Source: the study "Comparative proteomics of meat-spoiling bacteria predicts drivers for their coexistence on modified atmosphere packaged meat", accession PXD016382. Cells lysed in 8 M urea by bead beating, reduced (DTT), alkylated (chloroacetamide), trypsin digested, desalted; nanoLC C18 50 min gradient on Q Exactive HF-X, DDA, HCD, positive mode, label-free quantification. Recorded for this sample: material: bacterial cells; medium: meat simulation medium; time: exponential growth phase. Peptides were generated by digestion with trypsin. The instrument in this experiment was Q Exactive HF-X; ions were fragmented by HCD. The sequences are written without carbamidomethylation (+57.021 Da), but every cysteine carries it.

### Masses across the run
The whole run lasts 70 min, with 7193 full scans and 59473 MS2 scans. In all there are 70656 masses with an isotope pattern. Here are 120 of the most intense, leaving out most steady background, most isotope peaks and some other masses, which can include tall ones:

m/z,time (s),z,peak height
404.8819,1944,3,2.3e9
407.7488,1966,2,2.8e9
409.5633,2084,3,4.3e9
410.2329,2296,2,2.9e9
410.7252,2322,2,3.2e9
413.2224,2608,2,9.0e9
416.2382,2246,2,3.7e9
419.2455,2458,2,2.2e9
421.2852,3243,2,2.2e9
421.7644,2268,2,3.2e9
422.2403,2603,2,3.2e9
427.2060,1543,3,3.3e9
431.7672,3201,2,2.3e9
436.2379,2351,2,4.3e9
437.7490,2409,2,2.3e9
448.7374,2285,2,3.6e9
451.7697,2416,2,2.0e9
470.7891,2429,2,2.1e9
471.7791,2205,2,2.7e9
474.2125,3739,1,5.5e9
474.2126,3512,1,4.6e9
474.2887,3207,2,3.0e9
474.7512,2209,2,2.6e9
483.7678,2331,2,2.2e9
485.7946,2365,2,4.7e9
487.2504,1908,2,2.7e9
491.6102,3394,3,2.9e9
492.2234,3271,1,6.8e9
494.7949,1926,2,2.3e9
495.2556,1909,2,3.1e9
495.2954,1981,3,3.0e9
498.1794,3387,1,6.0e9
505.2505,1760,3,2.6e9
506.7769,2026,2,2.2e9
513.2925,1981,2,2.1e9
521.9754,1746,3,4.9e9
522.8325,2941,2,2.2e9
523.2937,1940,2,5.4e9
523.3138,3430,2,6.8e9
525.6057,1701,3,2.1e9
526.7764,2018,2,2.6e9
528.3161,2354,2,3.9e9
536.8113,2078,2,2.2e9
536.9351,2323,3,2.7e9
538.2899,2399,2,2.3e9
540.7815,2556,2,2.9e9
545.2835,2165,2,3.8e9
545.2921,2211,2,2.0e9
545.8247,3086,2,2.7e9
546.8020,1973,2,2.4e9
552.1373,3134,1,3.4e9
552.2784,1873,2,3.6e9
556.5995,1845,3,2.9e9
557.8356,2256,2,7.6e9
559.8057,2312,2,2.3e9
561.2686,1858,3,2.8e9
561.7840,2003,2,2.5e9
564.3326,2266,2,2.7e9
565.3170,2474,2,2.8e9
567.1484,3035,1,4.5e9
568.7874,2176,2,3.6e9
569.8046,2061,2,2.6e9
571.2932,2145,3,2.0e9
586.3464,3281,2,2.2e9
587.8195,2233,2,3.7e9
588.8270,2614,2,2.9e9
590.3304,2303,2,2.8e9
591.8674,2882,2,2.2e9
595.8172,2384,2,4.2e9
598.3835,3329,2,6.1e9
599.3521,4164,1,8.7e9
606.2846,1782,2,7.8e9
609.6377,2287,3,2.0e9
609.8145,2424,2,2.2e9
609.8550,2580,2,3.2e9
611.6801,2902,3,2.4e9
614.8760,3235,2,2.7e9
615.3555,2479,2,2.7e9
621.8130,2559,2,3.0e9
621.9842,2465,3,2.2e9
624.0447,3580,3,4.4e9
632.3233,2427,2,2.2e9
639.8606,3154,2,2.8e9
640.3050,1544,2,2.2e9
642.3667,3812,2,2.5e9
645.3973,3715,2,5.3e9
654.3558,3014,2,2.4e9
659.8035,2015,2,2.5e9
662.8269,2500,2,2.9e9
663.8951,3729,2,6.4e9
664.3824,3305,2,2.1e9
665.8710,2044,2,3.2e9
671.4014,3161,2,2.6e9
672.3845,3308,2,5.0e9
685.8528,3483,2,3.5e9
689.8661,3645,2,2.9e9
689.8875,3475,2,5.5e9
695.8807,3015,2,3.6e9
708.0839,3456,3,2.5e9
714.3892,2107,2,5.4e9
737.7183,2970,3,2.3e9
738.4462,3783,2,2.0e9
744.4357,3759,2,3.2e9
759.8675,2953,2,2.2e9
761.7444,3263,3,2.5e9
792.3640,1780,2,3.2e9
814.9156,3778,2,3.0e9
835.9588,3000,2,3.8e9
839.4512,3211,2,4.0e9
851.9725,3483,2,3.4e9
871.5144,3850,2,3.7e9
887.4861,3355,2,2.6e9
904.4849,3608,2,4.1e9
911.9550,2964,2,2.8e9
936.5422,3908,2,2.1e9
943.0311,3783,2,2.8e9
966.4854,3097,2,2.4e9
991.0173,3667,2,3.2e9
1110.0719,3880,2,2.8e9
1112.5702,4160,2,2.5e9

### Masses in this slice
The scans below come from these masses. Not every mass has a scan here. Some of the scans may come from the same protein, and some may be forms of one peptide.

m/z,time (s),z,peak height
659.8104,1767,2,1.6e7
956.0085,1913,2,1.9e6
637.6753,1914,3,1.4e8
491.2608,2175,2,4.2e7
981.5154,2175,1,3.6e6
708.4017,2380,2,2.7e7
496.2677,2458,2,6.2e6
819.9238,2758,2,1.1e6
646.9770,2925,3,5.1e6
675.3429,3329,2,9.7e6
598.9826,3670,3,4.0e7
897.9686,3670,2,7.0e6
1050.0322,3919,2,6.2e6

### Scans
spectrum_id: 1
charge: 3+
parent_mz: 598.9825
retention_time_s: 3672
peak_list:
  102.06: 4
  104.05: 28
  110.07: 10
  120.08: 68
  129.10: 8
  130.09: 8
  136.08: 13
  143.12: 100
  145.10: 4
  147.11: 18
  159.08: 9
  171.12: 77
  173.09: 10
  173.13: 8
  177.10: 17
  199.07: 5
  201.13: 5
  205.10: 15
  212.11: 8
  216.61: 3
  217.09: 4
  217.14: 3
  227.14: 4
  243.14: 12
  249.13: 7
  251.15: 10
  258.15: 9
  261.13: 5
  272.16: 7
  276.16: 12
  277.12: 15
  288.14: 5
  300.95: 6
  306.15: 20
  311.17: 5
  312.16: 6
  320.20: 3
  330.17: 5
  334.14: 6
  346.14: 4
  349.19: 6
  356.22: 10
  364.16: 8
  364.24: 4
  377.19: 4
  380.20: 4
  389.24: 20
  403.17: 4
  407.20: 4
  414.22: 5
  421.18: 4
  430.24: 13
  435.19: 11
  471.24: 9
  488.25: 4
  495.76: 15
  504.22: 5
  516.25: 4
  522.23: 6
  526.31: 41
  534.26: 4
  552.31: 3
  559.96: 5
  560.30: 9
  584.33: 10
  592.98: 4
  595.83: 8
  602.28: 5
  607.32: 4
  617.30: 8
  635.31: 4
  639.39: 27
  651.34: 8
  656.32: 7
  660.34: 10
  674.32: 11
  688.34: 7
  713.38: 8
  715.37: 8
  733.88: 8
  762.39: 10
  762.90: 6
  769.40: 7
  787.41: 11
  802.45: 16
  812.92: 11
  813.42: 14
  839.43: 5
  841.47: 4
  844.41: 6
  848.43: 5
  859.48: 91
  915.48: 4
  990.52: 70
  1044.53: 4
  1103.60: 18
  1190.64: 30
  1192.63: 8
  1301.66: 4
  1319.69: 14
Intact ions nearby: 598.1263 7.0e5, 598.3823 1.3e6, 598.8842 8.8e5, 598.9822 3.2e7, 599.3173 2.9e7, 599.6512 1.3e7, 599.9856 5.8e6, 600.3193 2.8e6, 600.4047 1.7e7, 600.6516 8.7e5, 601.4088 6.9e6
Peak labels: y1 +K (147.11); y2 +E (276.16); y3 +L (389.24); y4 +H (526.31); y5 +L (639.39); y5^2 (320.20); y6 +Y (802.45); y7 +G (859.48); y7^2 (430.24); y8 +M (990.52); y8^2 (495.76); y9 +L (1103.60); y9^2 (552.31); y10 +S (1190.64); y10^2 (595.83); y11 +E (1319.69); y11^2 (660.34); y12^2 +F (733.88); y13^2 +G (762.39); y14^2 +T (812.92); y15^2 +A (848.43); b2 +VA (171.12); b3 +T (272.16); y1-H2O (129.10); y1-NH3 (130.09); y2-H2O (258.15); y7-H2O (841.47); y11-H2O (1301.66); y11-H2O^2 (651.34); y15-H2O^2 (839.43); b4-H2O (311.17); b7-H2O (674.32); b8-H2O (787.41); a2 (143.12); parent-H2O^3 (592.98); int(AT-CO) (145.10); int(TG) (159.08); int(AT) (173.09); int(SL-CO) (173.13); int(GF-CO) (177.10); int(ES-H2O) (199.07); int(SL) (201.13); int(GF) (205.10); int(ES) (217.09); int(LE) (243.14); int(FE-CO) (249.13); int(LH) (251.15); int(FE) (277.12); int(TGF-H2O) (288.14); int(TGF) (306.15); int(ESL-H2O) (312.16); int(ESL) (330.17); int(GFE) (334.14); int(FES-H2O) (346.14); int(FES) (364.16); int(LHL) (364.24); int(ATGF) (377.19); int(HLE) (380.20); int(YLH) (414.22); int(GFES) (421.18); int(TGFE) (435.19); int(GYLH) (471.24); Imm-E (102.06); Imm-M (104.05); Imm-H (110.07); Imm-F (120.08); Imm-Y (136.08); y14^2+i (813.42)
Suggested sequence: VATGFESLMGYLHLEK, probability 99%

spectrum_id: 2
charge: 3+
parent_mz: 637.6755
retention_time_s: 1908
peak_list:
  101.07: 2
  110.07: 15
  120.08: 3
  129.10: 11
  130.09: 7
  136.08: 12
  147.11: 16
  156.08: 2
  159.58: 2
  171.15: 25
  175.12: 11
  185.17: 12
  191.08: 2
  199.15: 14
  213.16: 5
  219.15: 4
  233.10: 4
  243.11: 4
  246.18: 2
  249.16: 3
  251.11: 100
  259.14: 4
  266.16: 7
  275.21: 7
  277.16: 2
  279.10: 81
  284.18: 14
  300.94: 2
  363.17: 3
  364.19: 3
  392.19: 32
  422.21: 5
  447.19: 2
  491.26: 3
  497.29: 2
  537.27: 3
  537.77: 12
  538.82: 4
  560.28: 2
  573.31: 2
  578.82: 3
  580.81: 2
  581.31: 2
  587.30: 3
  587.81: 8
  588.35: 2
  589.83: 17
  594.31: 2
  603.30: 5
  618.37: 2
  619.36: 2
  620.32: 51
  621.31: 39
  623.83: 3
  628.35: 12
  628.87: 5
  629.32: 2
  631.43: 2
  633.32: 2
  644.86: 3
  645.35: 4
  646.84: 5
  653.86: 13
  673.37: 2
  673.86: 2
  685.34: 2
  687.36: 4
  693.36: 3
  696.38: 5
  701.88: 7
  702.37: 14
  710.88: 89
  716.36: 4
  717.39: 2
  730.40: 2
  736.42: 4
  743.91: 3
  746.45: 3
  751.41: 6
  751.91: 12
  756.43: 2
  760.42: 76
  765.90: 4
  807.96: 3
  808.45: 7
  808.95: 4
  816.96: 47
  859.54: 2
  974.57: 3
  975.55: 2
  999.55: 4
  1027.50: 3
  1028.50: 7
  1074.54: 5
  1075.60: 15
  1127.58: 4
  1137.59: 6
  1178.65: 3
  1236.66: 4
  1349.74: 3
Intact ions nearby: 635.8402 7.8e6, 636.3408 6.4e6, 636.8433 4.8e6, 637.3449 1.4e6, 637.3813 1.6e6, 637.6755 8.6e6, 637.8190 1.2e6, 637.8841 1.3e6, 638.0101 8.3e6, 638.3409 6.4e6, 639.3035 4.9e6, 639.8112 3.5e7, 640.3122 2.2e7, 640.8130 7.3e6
Peak labels: y1 +K (147.11); y2 +H (284.18); y6 (736.42); y8^2 +TR (497.29); y10 +GQ (1178.65); y10^2 (589.83); y11^2 +Q (653.86); y12^2 +N (710.88); y13^2 +V (760.42); y14^2 +L (816.96); b2 +DY (279.10); b3 +L (392.19); b4 +V (491.26); y1-H2O (129.10); y1-NH3 (130.09); y2-H2O (266.16); y8-H2O (975.55); y10-NH3^2 (581.31); y11-H2O^2 (644.86); y11-NH3^2 (645.35); y12-H2O^2 (701.88); y12-NH3^2 (702.37); y13-H2O^2 (751.41); y13-NH3^2 (751.91); y14-H2O^2 (807.96); y14-NH3^2 (808.45); b12-NH3^2 (685.34); a2 (251.11); a3 (364.19); int(LV-CO) (185.17); int(LV) (213.16); int(NQ) (243.11); int(YL-CO) (249.16); int(YL) (277.16); Imm-Q (101.07); Imm-H (110.07); Imm-Y (136.08)
Suggested sequence: DYLVNQGQTRPNQLHK, probability 99%

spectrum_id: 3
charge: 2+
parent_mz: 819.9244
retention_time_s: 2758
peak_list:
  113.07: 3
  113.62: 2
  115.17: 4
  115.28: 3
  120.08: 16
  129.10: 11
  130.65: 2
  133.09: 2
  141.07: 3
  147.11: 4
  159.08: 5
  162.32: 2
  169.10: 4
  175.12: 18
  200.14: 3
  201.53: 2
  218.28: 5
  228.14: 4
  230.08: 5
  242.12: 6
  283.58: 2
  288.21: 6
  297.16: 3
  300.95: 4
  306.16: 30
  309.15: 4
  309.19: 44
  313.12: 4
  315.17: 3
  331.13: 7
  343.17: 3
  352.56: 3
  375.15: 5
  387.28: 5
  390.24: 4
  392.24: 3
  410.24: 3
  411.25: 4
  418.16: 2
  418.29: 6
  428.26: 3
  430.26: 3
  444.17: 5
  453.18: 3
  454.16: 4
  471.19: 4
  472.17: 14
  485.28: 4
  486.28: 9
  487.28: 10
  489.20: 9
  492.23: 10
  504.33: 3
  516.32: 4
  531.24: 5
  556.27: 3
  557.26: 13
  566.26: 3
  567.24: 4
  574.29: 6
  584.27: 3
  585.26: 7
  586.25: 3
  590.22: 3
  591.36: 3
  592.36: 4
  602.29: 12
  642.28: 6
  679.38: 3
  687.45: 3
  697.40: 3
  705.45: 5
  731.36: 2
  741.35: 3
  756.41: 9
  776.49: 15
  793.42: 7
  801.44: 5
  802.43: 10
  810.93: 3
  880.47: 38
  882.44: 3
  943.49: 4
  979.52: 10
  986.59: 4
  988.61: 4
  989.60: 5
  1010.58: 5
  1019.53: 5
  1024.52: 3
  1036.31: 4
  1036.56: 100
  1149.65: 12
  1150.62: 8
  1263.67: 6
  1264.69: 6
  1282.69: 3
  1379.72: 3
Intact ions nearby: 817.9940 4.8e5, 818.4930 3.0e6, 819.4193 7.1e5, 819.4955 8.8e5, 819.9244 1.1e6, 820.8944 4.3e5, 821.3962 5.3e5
Peak labels: y1 +R (175.12); y2 +L (288.21); y3 +V (387.28); y4 +E (516.32); y5 +Y (679.38); y6 +N (793.42); y7 +S (880.47); y8 +V (979.52); y9 +G (1036.56); y10 +I (1149.65); y11 +N (1263.67); b2 +AS (159.08); b4 +TD (375.15); b5 +N (489.20); b6 +I (602.29); y9-NH3 (1019.53); y13-H2O^2 (731.36); b2-H2O (141.07); b3-H2O (242.12); b5-H2O (471.19); b5-NH3 (472.17); b6-H2O (584.27); b6-NH3 (585.26); b7-NH3 (642.28); b8-NH3 (741.35); a6 (574.29); int(NI-CO) (200.14); int(NI) (228.14); int(DN) (230.08); int(DNI) (343.17); int(STDN) (418.16)
Suggested sequence: ASTDNIGVSNYEVLR picked at isotope +1, probability 99%

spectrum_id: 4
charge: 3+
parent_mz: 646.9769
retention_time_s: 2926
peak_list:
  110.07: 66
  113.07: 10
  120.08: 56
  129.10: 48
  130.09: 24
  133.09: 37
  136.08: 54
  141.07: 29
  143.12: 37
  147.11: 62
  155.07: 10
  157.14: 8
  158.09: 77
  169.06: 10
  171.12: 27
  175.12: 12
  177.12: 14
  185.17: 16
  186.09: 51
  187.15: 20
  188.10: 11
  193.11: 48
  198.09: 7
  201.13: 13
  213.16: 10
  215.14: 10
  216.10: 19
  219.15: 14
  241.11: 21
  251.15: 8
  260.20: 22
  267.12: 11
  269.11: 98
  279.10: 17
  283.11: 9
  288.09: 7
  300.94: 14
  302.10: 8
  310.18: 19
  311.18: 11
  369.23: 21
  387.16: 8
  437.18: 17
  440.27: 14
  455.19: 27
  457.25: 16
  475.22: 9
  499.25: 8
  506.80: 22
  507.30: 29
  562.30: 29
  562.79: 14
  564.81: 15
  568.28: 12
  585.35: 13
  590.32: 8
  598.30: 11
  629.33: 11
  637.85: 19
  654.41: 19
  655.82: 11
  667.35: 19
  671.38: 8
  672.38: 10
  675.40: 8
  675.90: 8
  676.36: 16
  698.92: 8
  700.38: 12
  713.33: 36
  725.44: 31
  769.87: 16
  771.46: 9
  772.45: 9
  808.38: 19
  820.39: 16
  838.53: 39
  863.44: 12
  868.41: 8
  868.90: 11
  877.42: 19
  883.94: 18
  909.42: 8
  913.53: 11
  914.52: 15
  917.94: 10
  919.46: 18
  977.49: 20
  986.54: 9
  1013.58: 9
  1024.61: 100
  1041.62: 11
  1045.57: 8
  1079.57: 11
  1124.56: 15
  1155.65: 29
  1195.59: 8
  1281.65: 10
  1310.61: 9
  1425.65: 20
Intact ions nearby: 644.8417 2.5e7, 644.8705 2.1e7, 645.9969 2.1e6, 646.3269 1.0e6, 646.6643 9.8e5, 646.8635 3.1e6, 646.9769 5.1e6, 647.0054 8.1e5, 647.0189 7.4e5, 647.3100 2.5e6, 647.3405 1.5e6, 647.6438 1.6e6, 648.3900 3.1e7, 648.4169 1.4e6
Peak labels: y1 +K (147.11); y2 +Y (310.18); y3 +F (457.25); y4 +K (585.35); y5 +D (700.38); y6 +Y (863.44); y7 +N (977.49); y8 +F (1124.56); y9 +A (1195.59); y9^2 (598.30); y10 +D (1310.61); y10^2 (655.82); y11 +D (1425.65); y11^2 (713.33); y12^2 +I (769.87); y13^2 +T (820.39); y14^2 +N (877.42); b2 +NA (186.09); y1-H2O (129.10); y1-NH3 (130.09); y14-H2O^2 (868.41); y14-NH3^2 (868.90); b2-NH3 (169.06); b3-NH3 (283.11); a2 (158.09); int(DDA) (302.10); Imm-F (120.08); Imm-Y (136.08)
Suggested sequence: NANTIDDAFNYDKFYK, probability 99%

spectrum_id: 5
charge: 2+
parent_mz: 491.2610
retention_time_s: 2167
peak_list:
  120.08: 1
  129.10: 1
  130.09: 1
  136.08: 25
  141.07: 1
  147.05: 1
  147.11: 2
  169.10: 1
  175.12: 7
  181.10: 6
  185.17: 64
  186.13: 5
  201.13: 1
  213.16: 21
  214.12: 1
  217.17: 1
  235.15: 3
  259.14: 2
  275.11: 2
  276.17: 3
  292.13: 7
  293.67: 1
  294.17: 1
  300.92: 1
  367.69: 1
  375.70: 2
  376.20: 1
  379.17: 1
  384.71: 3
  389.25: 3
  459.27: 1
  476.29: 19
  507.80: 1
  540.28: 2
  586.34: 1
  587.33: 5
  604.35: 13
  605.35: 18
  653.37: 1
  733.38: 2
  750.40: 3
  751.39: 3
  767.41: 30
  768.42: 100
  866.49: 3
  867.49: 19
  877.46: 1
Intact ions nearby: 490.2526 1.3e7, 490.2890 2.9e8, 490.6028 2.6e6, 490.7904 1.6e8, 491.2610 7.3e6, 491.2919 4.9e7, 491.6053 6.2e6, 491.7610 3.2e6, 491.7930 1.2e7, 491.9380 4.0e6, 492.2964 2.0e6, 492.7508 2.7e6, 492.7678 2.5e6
Peak labels: y1 +R (175.12); y4 +TTY (540.28); y5 +I (653.37); b2 +NV (214.12); a2 (186.13); Imm-Y (136.08)
Suggested sequence: NVDITTYR, probability 90%

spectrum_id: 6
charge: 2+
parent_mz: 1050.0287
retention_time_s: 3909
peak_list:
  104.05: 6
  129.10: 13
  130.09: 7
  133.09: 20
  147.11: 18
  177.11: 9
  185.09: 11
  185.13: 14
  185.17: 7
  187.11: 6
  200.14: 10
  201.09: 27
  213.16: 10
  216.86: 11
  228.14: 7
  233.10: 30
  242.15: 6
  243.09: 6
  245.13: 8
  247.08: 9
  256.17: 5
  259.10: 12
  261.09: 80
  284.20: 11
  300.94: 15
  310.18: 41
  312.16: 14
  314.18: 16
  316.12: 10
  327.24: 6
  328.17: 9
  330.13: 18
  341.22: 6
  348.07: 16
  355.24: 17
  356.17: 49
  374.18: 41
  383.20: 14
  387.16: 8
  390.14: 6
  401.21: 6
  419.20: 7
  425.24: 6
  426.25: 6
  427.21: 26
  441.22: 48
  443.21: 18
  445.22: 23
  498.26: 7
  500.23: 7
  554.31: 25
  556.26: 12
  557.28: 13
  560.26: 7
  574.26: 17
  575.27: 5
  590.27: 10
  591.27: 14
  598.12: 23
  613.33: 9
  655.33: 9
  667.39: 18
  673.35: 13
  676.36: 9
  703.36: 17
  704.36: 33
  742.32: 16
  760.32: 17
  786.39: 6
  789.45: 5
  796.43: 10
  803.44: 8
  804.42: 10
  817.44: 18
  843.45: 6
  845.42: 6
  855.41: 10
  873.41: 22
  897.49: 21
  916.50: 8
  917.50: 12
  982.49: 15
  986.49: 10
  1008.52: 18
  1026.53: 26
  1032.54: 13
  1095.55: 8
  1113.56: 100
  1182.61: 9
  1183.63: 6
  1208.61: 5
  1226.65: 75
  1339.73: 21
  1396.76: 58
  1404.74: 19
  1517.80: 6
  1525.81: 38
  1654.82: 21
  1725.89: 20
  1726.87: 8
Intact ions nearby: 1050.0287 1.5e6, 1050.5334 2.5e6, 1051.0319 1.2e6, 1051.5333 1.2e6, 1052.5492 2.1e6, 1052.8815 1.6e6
Peak labels: y1 +K (147.11); y2 +Y (310.18); y3 +M (441.22); y4 +L (554.31); y5 +L (667.39); y6 +E (796.43); y7 +T (897.49); y8 +E (1026.53); y9 +S (1113.56); y9^2 (557.28); y10 +L (1226.65); y11 +L (1339.73); y12 +G (1396.76); y13 +E (1525.81); y14 +E (1654.82); y15 +A (1725.89); b2 +EM (261.09); b3 +L (374.18); b4 +A (445.22); b5 +E (574.26); b7 +EG (760.32); b8 +L (873.41); b9 +L (986.49); y1-H2O (129.10); y1-NH3 (130.09); y8-H2O (1008.52); y9-H2O (1095.55); b2-H2O (243.09); b3-H2O (356.17); b4-H2O (427.21); b7-H2O (742.32); b8-H2O (855.41); a2 (233.10); a8 (845.42); int(LA) (185.13); int(AE) (201.09); int(ML) (245.13); int(EE) (259.10); int(GLL) (284.20); int(LAE) (314.18); int(EEG) (316.12); int(AEE) (330.13); int(AEEG) (387.16); Imm-M (104.05)
Suggested sequence: EMLAEEGLLSETELLMYK, probability 99%

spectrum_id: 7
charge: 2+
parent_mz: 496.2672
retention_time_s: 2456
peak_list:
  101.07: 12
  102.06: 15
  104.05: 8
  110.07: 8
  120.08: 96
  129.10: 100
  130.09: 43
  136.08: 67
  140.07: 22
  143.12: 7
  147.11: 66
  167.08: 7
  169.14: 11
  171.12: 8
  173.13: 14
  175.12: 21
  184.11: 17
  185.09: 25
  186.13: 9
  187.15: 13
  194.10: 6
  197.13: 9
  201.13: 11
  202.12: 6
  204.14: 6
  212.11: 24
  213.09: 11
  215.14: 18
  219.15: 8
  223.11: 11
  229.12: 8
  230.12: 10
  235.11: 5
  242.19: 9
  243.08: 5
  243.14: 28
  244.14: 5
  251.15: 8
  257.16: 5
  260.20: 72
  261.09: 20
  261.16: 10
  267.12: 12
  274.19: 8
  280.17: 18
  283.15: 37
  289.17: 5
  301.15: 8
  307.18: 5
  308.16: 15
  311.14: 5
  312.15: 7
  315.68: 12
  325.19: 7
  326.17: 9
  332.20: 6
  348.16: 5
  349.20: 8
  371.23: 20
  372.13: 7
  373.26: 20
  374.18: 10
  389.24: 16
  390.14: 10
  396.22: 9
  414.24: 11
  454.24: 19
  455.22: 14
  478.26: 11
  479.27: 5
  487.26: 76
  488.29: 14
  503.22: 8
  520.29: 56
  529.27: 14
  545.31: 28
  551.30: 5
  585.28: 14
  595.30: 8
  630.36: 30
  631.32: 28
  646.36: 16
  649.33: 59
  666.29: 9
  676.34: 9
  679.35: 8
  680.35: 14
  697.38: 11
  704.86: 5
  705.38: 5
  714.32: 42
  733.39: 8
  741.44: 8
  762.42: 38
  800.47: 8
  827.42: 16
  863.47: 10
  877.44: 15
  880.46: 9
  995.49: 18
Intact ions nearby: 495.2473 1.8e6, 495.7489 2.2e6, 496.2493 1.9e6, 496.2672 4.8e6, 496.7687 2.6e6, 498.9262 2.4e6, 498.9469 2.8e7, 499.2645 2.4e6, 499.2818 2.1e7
Peak labels: y1 +K (147.11); y2 +L (260.20); y3 +E (389.24); y4 +M (520.29); y5 +E (649.33); y6 +L (762.42); y7 +T (863.47); b2 +QT (230.12); y1-H2O (129.10); y1-NH3 (130.09); y2-H2O (242.19); y3-H2O (371.23); y5-H2O (631.32); b2-H2O (212.11); b2-NH3 (213.09); b3-H2O (325.19); b3-NH3 (326.17); b4-H2O (454.24); b4-NH3 (455.22); b5-H2O (585.28); b6-H2O (714.32); a1 (101.07); a2 (202.12); parent-H2O^2 (487.26); int(EME-H2O) (372.13); int(LEM) (374.18); int(EME) (390.14); int(LEME) (503.22); Imm-E (102.06); Imm-M (104.05)
Suggested sequence: QTLEMELK, probability 99%

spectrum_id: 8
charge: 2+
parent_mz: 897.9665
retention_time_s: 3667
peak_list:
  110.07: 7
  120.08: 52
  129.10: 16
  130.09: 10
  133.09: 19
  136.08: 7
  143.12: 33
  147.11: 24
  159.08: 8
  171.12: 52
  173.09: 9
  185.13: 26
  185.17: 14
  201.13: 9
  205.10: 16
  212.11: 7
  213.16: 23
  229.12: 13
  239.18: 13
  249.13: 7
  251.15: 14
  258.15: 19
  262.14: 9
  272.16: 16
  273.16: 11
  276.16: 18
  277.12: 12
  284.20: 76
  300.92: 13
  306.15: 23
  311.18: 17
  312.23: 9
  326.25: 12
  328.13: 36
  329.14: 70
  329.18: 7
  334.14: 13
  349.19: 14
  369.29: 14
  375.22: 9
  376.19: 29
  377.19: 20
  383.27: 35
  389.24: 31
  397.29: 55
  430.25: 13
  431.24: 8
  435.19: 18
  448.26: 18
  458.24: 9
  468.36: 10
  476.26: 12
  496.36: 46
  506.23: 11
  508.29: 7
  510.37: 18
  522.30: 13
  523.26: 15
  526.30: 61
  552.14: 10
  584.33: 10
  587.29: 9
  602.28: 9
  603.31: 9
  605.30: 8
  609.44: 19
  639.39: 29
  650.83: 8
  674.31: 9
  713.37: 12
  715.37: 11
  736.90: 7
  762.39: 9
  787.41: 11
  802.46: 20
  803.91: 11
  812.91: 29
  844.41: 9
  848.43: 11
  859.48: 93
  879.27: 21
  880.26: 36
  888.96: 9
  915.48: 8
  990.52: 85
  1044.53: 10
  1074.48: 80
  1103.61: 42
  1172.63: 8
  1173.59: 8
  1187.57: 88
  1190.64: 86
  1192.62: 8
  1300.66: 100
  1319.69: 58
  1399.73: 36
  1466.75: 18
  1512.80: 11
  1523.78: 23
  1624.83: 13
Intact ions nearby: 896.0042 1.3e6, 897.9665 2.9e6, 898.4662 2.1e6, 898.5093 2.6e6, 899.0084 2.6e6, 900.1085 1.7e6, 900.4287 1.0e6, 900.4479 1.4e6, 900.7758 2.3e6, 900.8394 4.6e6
Same neutral mass as scan 1, in a different charge state and at about the same time. The peaks in common include that scan's y7, y8, y9, y10, y11, y13^2, y14^2 and y15^2.
Peak labels: y1 +K (147.11); y2 +E (276.16); y3 +L (389.24); y4 +H (526.30); y5 +L (639.39); y6 +Y (802.46); y7 +G (859.48); y8 +M (990.52); y9 +L (1103.61); y10 +S (1190.64); y11 +E (1319.69); y12 +F (1466.75); y13 +G (1523.78); y13^2 (762.39); y14 +T (1624.83); y14^2 (812.91); y15^2 +A (848.43); b2 +VA (171.12); b3 +T (272.16); b4 +G (329.18); b5 +F (476.26); b6 +E (605.30); y1-H2O (129.10); y1-NH3 (130.09); y2-H2O (258.15); y4-H2O (508.29); y10-H2O (1172.63); y14-H2O^2 (803.91); b4-H2O (311.18); b6-H2O (587.29); b8-H2O (787.41); a2 (143.12); a5 (448.26); parent-H2O^2 (888.96); int(TG) (159.08); int(AT) (173.09); int(SL) (201.13); int(GF) (205.10); int(FE-CO) (249.13); int(LH) (251.15); int(FE) (277.12); int(TGF) (306.15); int(GFE) (334.14); int(ATGF) (377.19); int(TGFE) (435.19); Imm-H (110.07); Imm-F (120.08); Imm-Y (136.08)
Suggested sequence: VATGFESLMGYLHLEK, probability 90%

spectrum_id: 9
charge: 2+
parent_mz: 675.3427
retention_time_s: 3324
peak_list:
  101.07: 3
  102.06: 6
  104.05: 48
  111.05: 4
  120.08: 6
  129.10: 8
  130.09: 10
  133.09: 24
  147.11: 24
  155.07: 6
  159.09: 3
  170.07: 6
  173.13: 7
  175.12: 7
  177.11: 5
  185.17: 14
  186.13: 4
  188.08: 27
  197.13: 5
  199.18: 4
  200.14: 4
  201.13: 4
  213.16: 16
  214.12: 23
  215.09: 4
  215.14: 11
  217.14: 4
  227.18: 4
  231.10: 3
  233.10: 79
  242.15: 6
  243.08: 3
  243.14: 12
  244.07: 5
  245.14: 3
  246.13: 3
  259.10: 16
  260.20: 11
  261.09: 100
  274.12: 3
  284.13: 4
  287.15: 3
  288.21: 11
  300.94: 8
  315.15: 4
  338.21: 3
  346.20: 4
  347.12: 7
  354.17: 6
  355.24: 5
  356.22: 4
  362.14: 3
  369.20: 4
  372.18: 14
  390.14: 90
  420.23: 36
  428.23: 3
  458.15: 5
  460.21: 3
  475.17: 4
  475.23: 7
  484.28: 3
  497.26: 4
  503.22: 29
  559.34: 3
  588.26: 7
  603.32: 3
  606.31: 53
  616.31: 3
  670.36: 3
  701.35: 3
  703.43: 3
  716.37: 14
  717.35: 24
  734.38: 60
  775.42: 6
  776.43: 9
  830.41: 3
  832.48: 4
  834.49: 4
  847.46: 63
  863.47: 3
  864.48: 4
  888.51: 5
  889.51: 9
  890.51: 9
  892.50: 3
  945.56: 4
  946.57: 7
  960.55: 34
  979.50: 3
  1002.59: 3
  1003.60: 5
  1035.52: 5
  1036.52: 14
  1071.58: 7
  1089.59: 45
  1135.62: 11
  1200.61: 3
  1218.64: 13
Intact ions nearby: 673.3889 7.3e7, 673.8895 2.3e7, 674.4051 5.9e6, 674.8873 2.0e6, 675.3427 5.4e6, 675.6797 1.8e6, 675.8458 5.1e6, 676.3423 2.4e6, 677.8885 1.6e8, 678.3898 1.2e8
Peak labels: y1 +K (147.11); y2 +I (260.20); y3 +C (420.23); y4 +W (606.31); y5 +Q (734.38); y6 +I (847.46); y7 +L (960.55); y8 +E (1089.59); y9 +E (1218.64); b2 +ME (261.09); b3 +E (390.14); b4 +L (503.22); b5 +I (616.31); y1-H2O (129.10); y1-NH3 (130.09); y5-NH3 (717.35); y8-H2O (1071.58); y9-H2O (1200.61); b2-H2O (243.08); a2 (233.10); a3 (362.14); a4 (475.23); int(LI-CO) (199.18); int(EL-CO) (215.14); int(LI) (227.18); int(EE-CO) (231.10); int(IQ) (242.15); int(EL) (243.14); int(CI-CO) (246.13); int(EE) (259.10); int(CI) (274.12); int(QW-CO) (287.15); int(QW) (315.15); int(WC) (347.12); int(EEL-H2O) (354.17); int(LIQ) (355.24); int(ELI) (356.22); int(EEL) (372.18); int(IQW) (428.23); int(WCI) (460.21); int(ELIQ) (484.28); Imm-Q (101.07); Imm-E (102.06); Imm-M (104.05); Imm-W (159.09)
Suggested sequence: MEELIQWCIK, probability 99%

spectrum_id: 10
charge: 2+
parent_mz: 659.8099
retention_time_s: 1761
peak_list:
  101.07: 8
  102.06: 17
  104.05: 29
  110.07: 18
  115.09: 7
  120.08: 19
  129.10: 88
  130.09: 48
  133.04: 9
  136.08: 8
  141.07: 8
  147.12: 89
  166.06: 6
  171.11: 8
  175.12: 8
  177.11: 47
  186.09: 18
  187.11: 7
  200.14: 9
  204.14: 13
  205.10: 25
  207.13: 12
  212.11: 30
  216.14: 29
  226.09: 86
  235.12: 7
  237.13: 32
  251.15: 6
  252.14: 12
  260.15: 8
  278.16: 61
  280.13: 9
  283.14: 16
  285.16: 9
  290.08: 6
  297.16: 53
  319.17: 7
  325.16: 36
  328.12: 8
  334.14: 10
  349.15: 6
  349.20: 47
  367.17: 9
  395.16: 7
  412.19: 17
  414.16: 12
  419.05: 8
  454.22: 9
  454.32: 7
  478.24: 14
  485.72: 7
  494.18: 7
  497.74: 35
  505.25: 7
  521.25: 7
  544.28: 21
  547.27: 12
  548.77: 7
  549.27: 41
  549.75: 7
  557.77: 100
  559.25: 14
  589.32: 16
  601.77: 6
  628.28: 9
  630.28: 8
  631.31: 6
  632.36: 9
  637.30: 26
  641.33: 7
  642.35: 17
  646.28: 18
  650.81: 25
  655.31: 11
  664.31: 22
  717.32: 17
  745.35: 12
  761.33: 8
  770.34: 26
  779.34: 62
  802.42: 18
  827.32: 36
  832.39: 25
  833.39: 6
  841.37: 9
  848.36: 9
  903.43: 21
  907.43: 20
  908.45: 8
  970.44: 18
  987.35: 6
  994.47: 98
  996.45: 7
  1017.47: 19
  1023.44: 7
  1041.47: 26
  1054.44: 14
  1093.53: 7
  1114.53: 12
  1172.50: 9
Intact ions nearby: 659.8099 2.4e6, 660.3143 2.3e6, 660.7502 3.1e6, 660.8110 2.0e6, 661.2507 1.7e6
Peak labels: y1 +K (147.12); y2 +G (204.14); y3 +D (319.17); y5 +PQ (544.28); y6 +S (631.31); y7 +N (745.35); y8 +S (832.39); y9 +A (903.43); y10 +N (1017.47); y11 +P (1114.53); y11^2 (557.77); b2 +GF (205.10); b12 (1172.50); y1-H2O (129.10); y1-NH3 (130.09); y2-NH3 (187.11); y11-H2O^2 (548.77); a2 (177.11); parent-H2O^2 (650.81); int(PNA) (283.14); Imm-Q (101.07); Imm-F (120.08)
Suggested sequence: GFPNASNSPQDGK, probability 90%

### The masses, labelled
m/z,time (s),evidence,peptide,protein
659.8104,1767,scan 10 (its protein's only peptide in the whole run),GFPNASNSPQDGK,Chitin-binding protein (A0A7Z8CZB5) (rests on one peptide)
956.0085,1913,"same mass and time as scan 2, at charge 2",DYLVNQGQTRPNQLHK,mrnC
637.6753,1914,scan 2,DYLVNQGQTRPNQLHK,mrnC
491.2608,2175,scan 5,NVDITTYR,mrnC
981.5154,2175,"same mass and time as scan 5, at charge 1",NVDITTYR,mrnC
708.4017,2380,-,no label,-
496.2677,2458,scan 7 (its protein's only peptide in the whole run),QTLEMELK,Tetratricopeptide repeat protein (A0A2R7ZYU7) (rests on one peptide)
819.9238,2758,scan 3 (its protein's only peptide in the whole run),ASTDNIGVSNYEVLR picked at isotope +1,Chitin-binding protein (A0A7Z8CZB5) (rests on one peptide)
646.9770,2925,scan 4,NANTIDDAFNYDKFYK,DUF5067 domain-containing protein (A0A7Z8D010)
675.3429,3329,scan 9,MEELIQWCIK,mrnC
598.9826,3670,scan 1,VATGFESLMGYLHLEK,mrnC
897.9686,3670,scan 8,VATGFESLMGYLHLEK,mrnC
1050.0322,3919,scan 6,EMLAEEGLLSETELLMYK,mrnC

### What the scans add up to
- Scans 1, 2, 5, 6, 8 and 9: 5 peptides of Mini-ribonuclease 3 (mrnC, A0A2R7ZQV2). These scans cover residues 41-56, 73-90, 103-126 and 131-140 of its 149 residues.
- Scans 3 and 10: 2 peptides of Chitin-binding protein (CKN69_05250, A0A7Z8CZB5). These scans cover residues 66-78 and 230-244 of its 486 residues.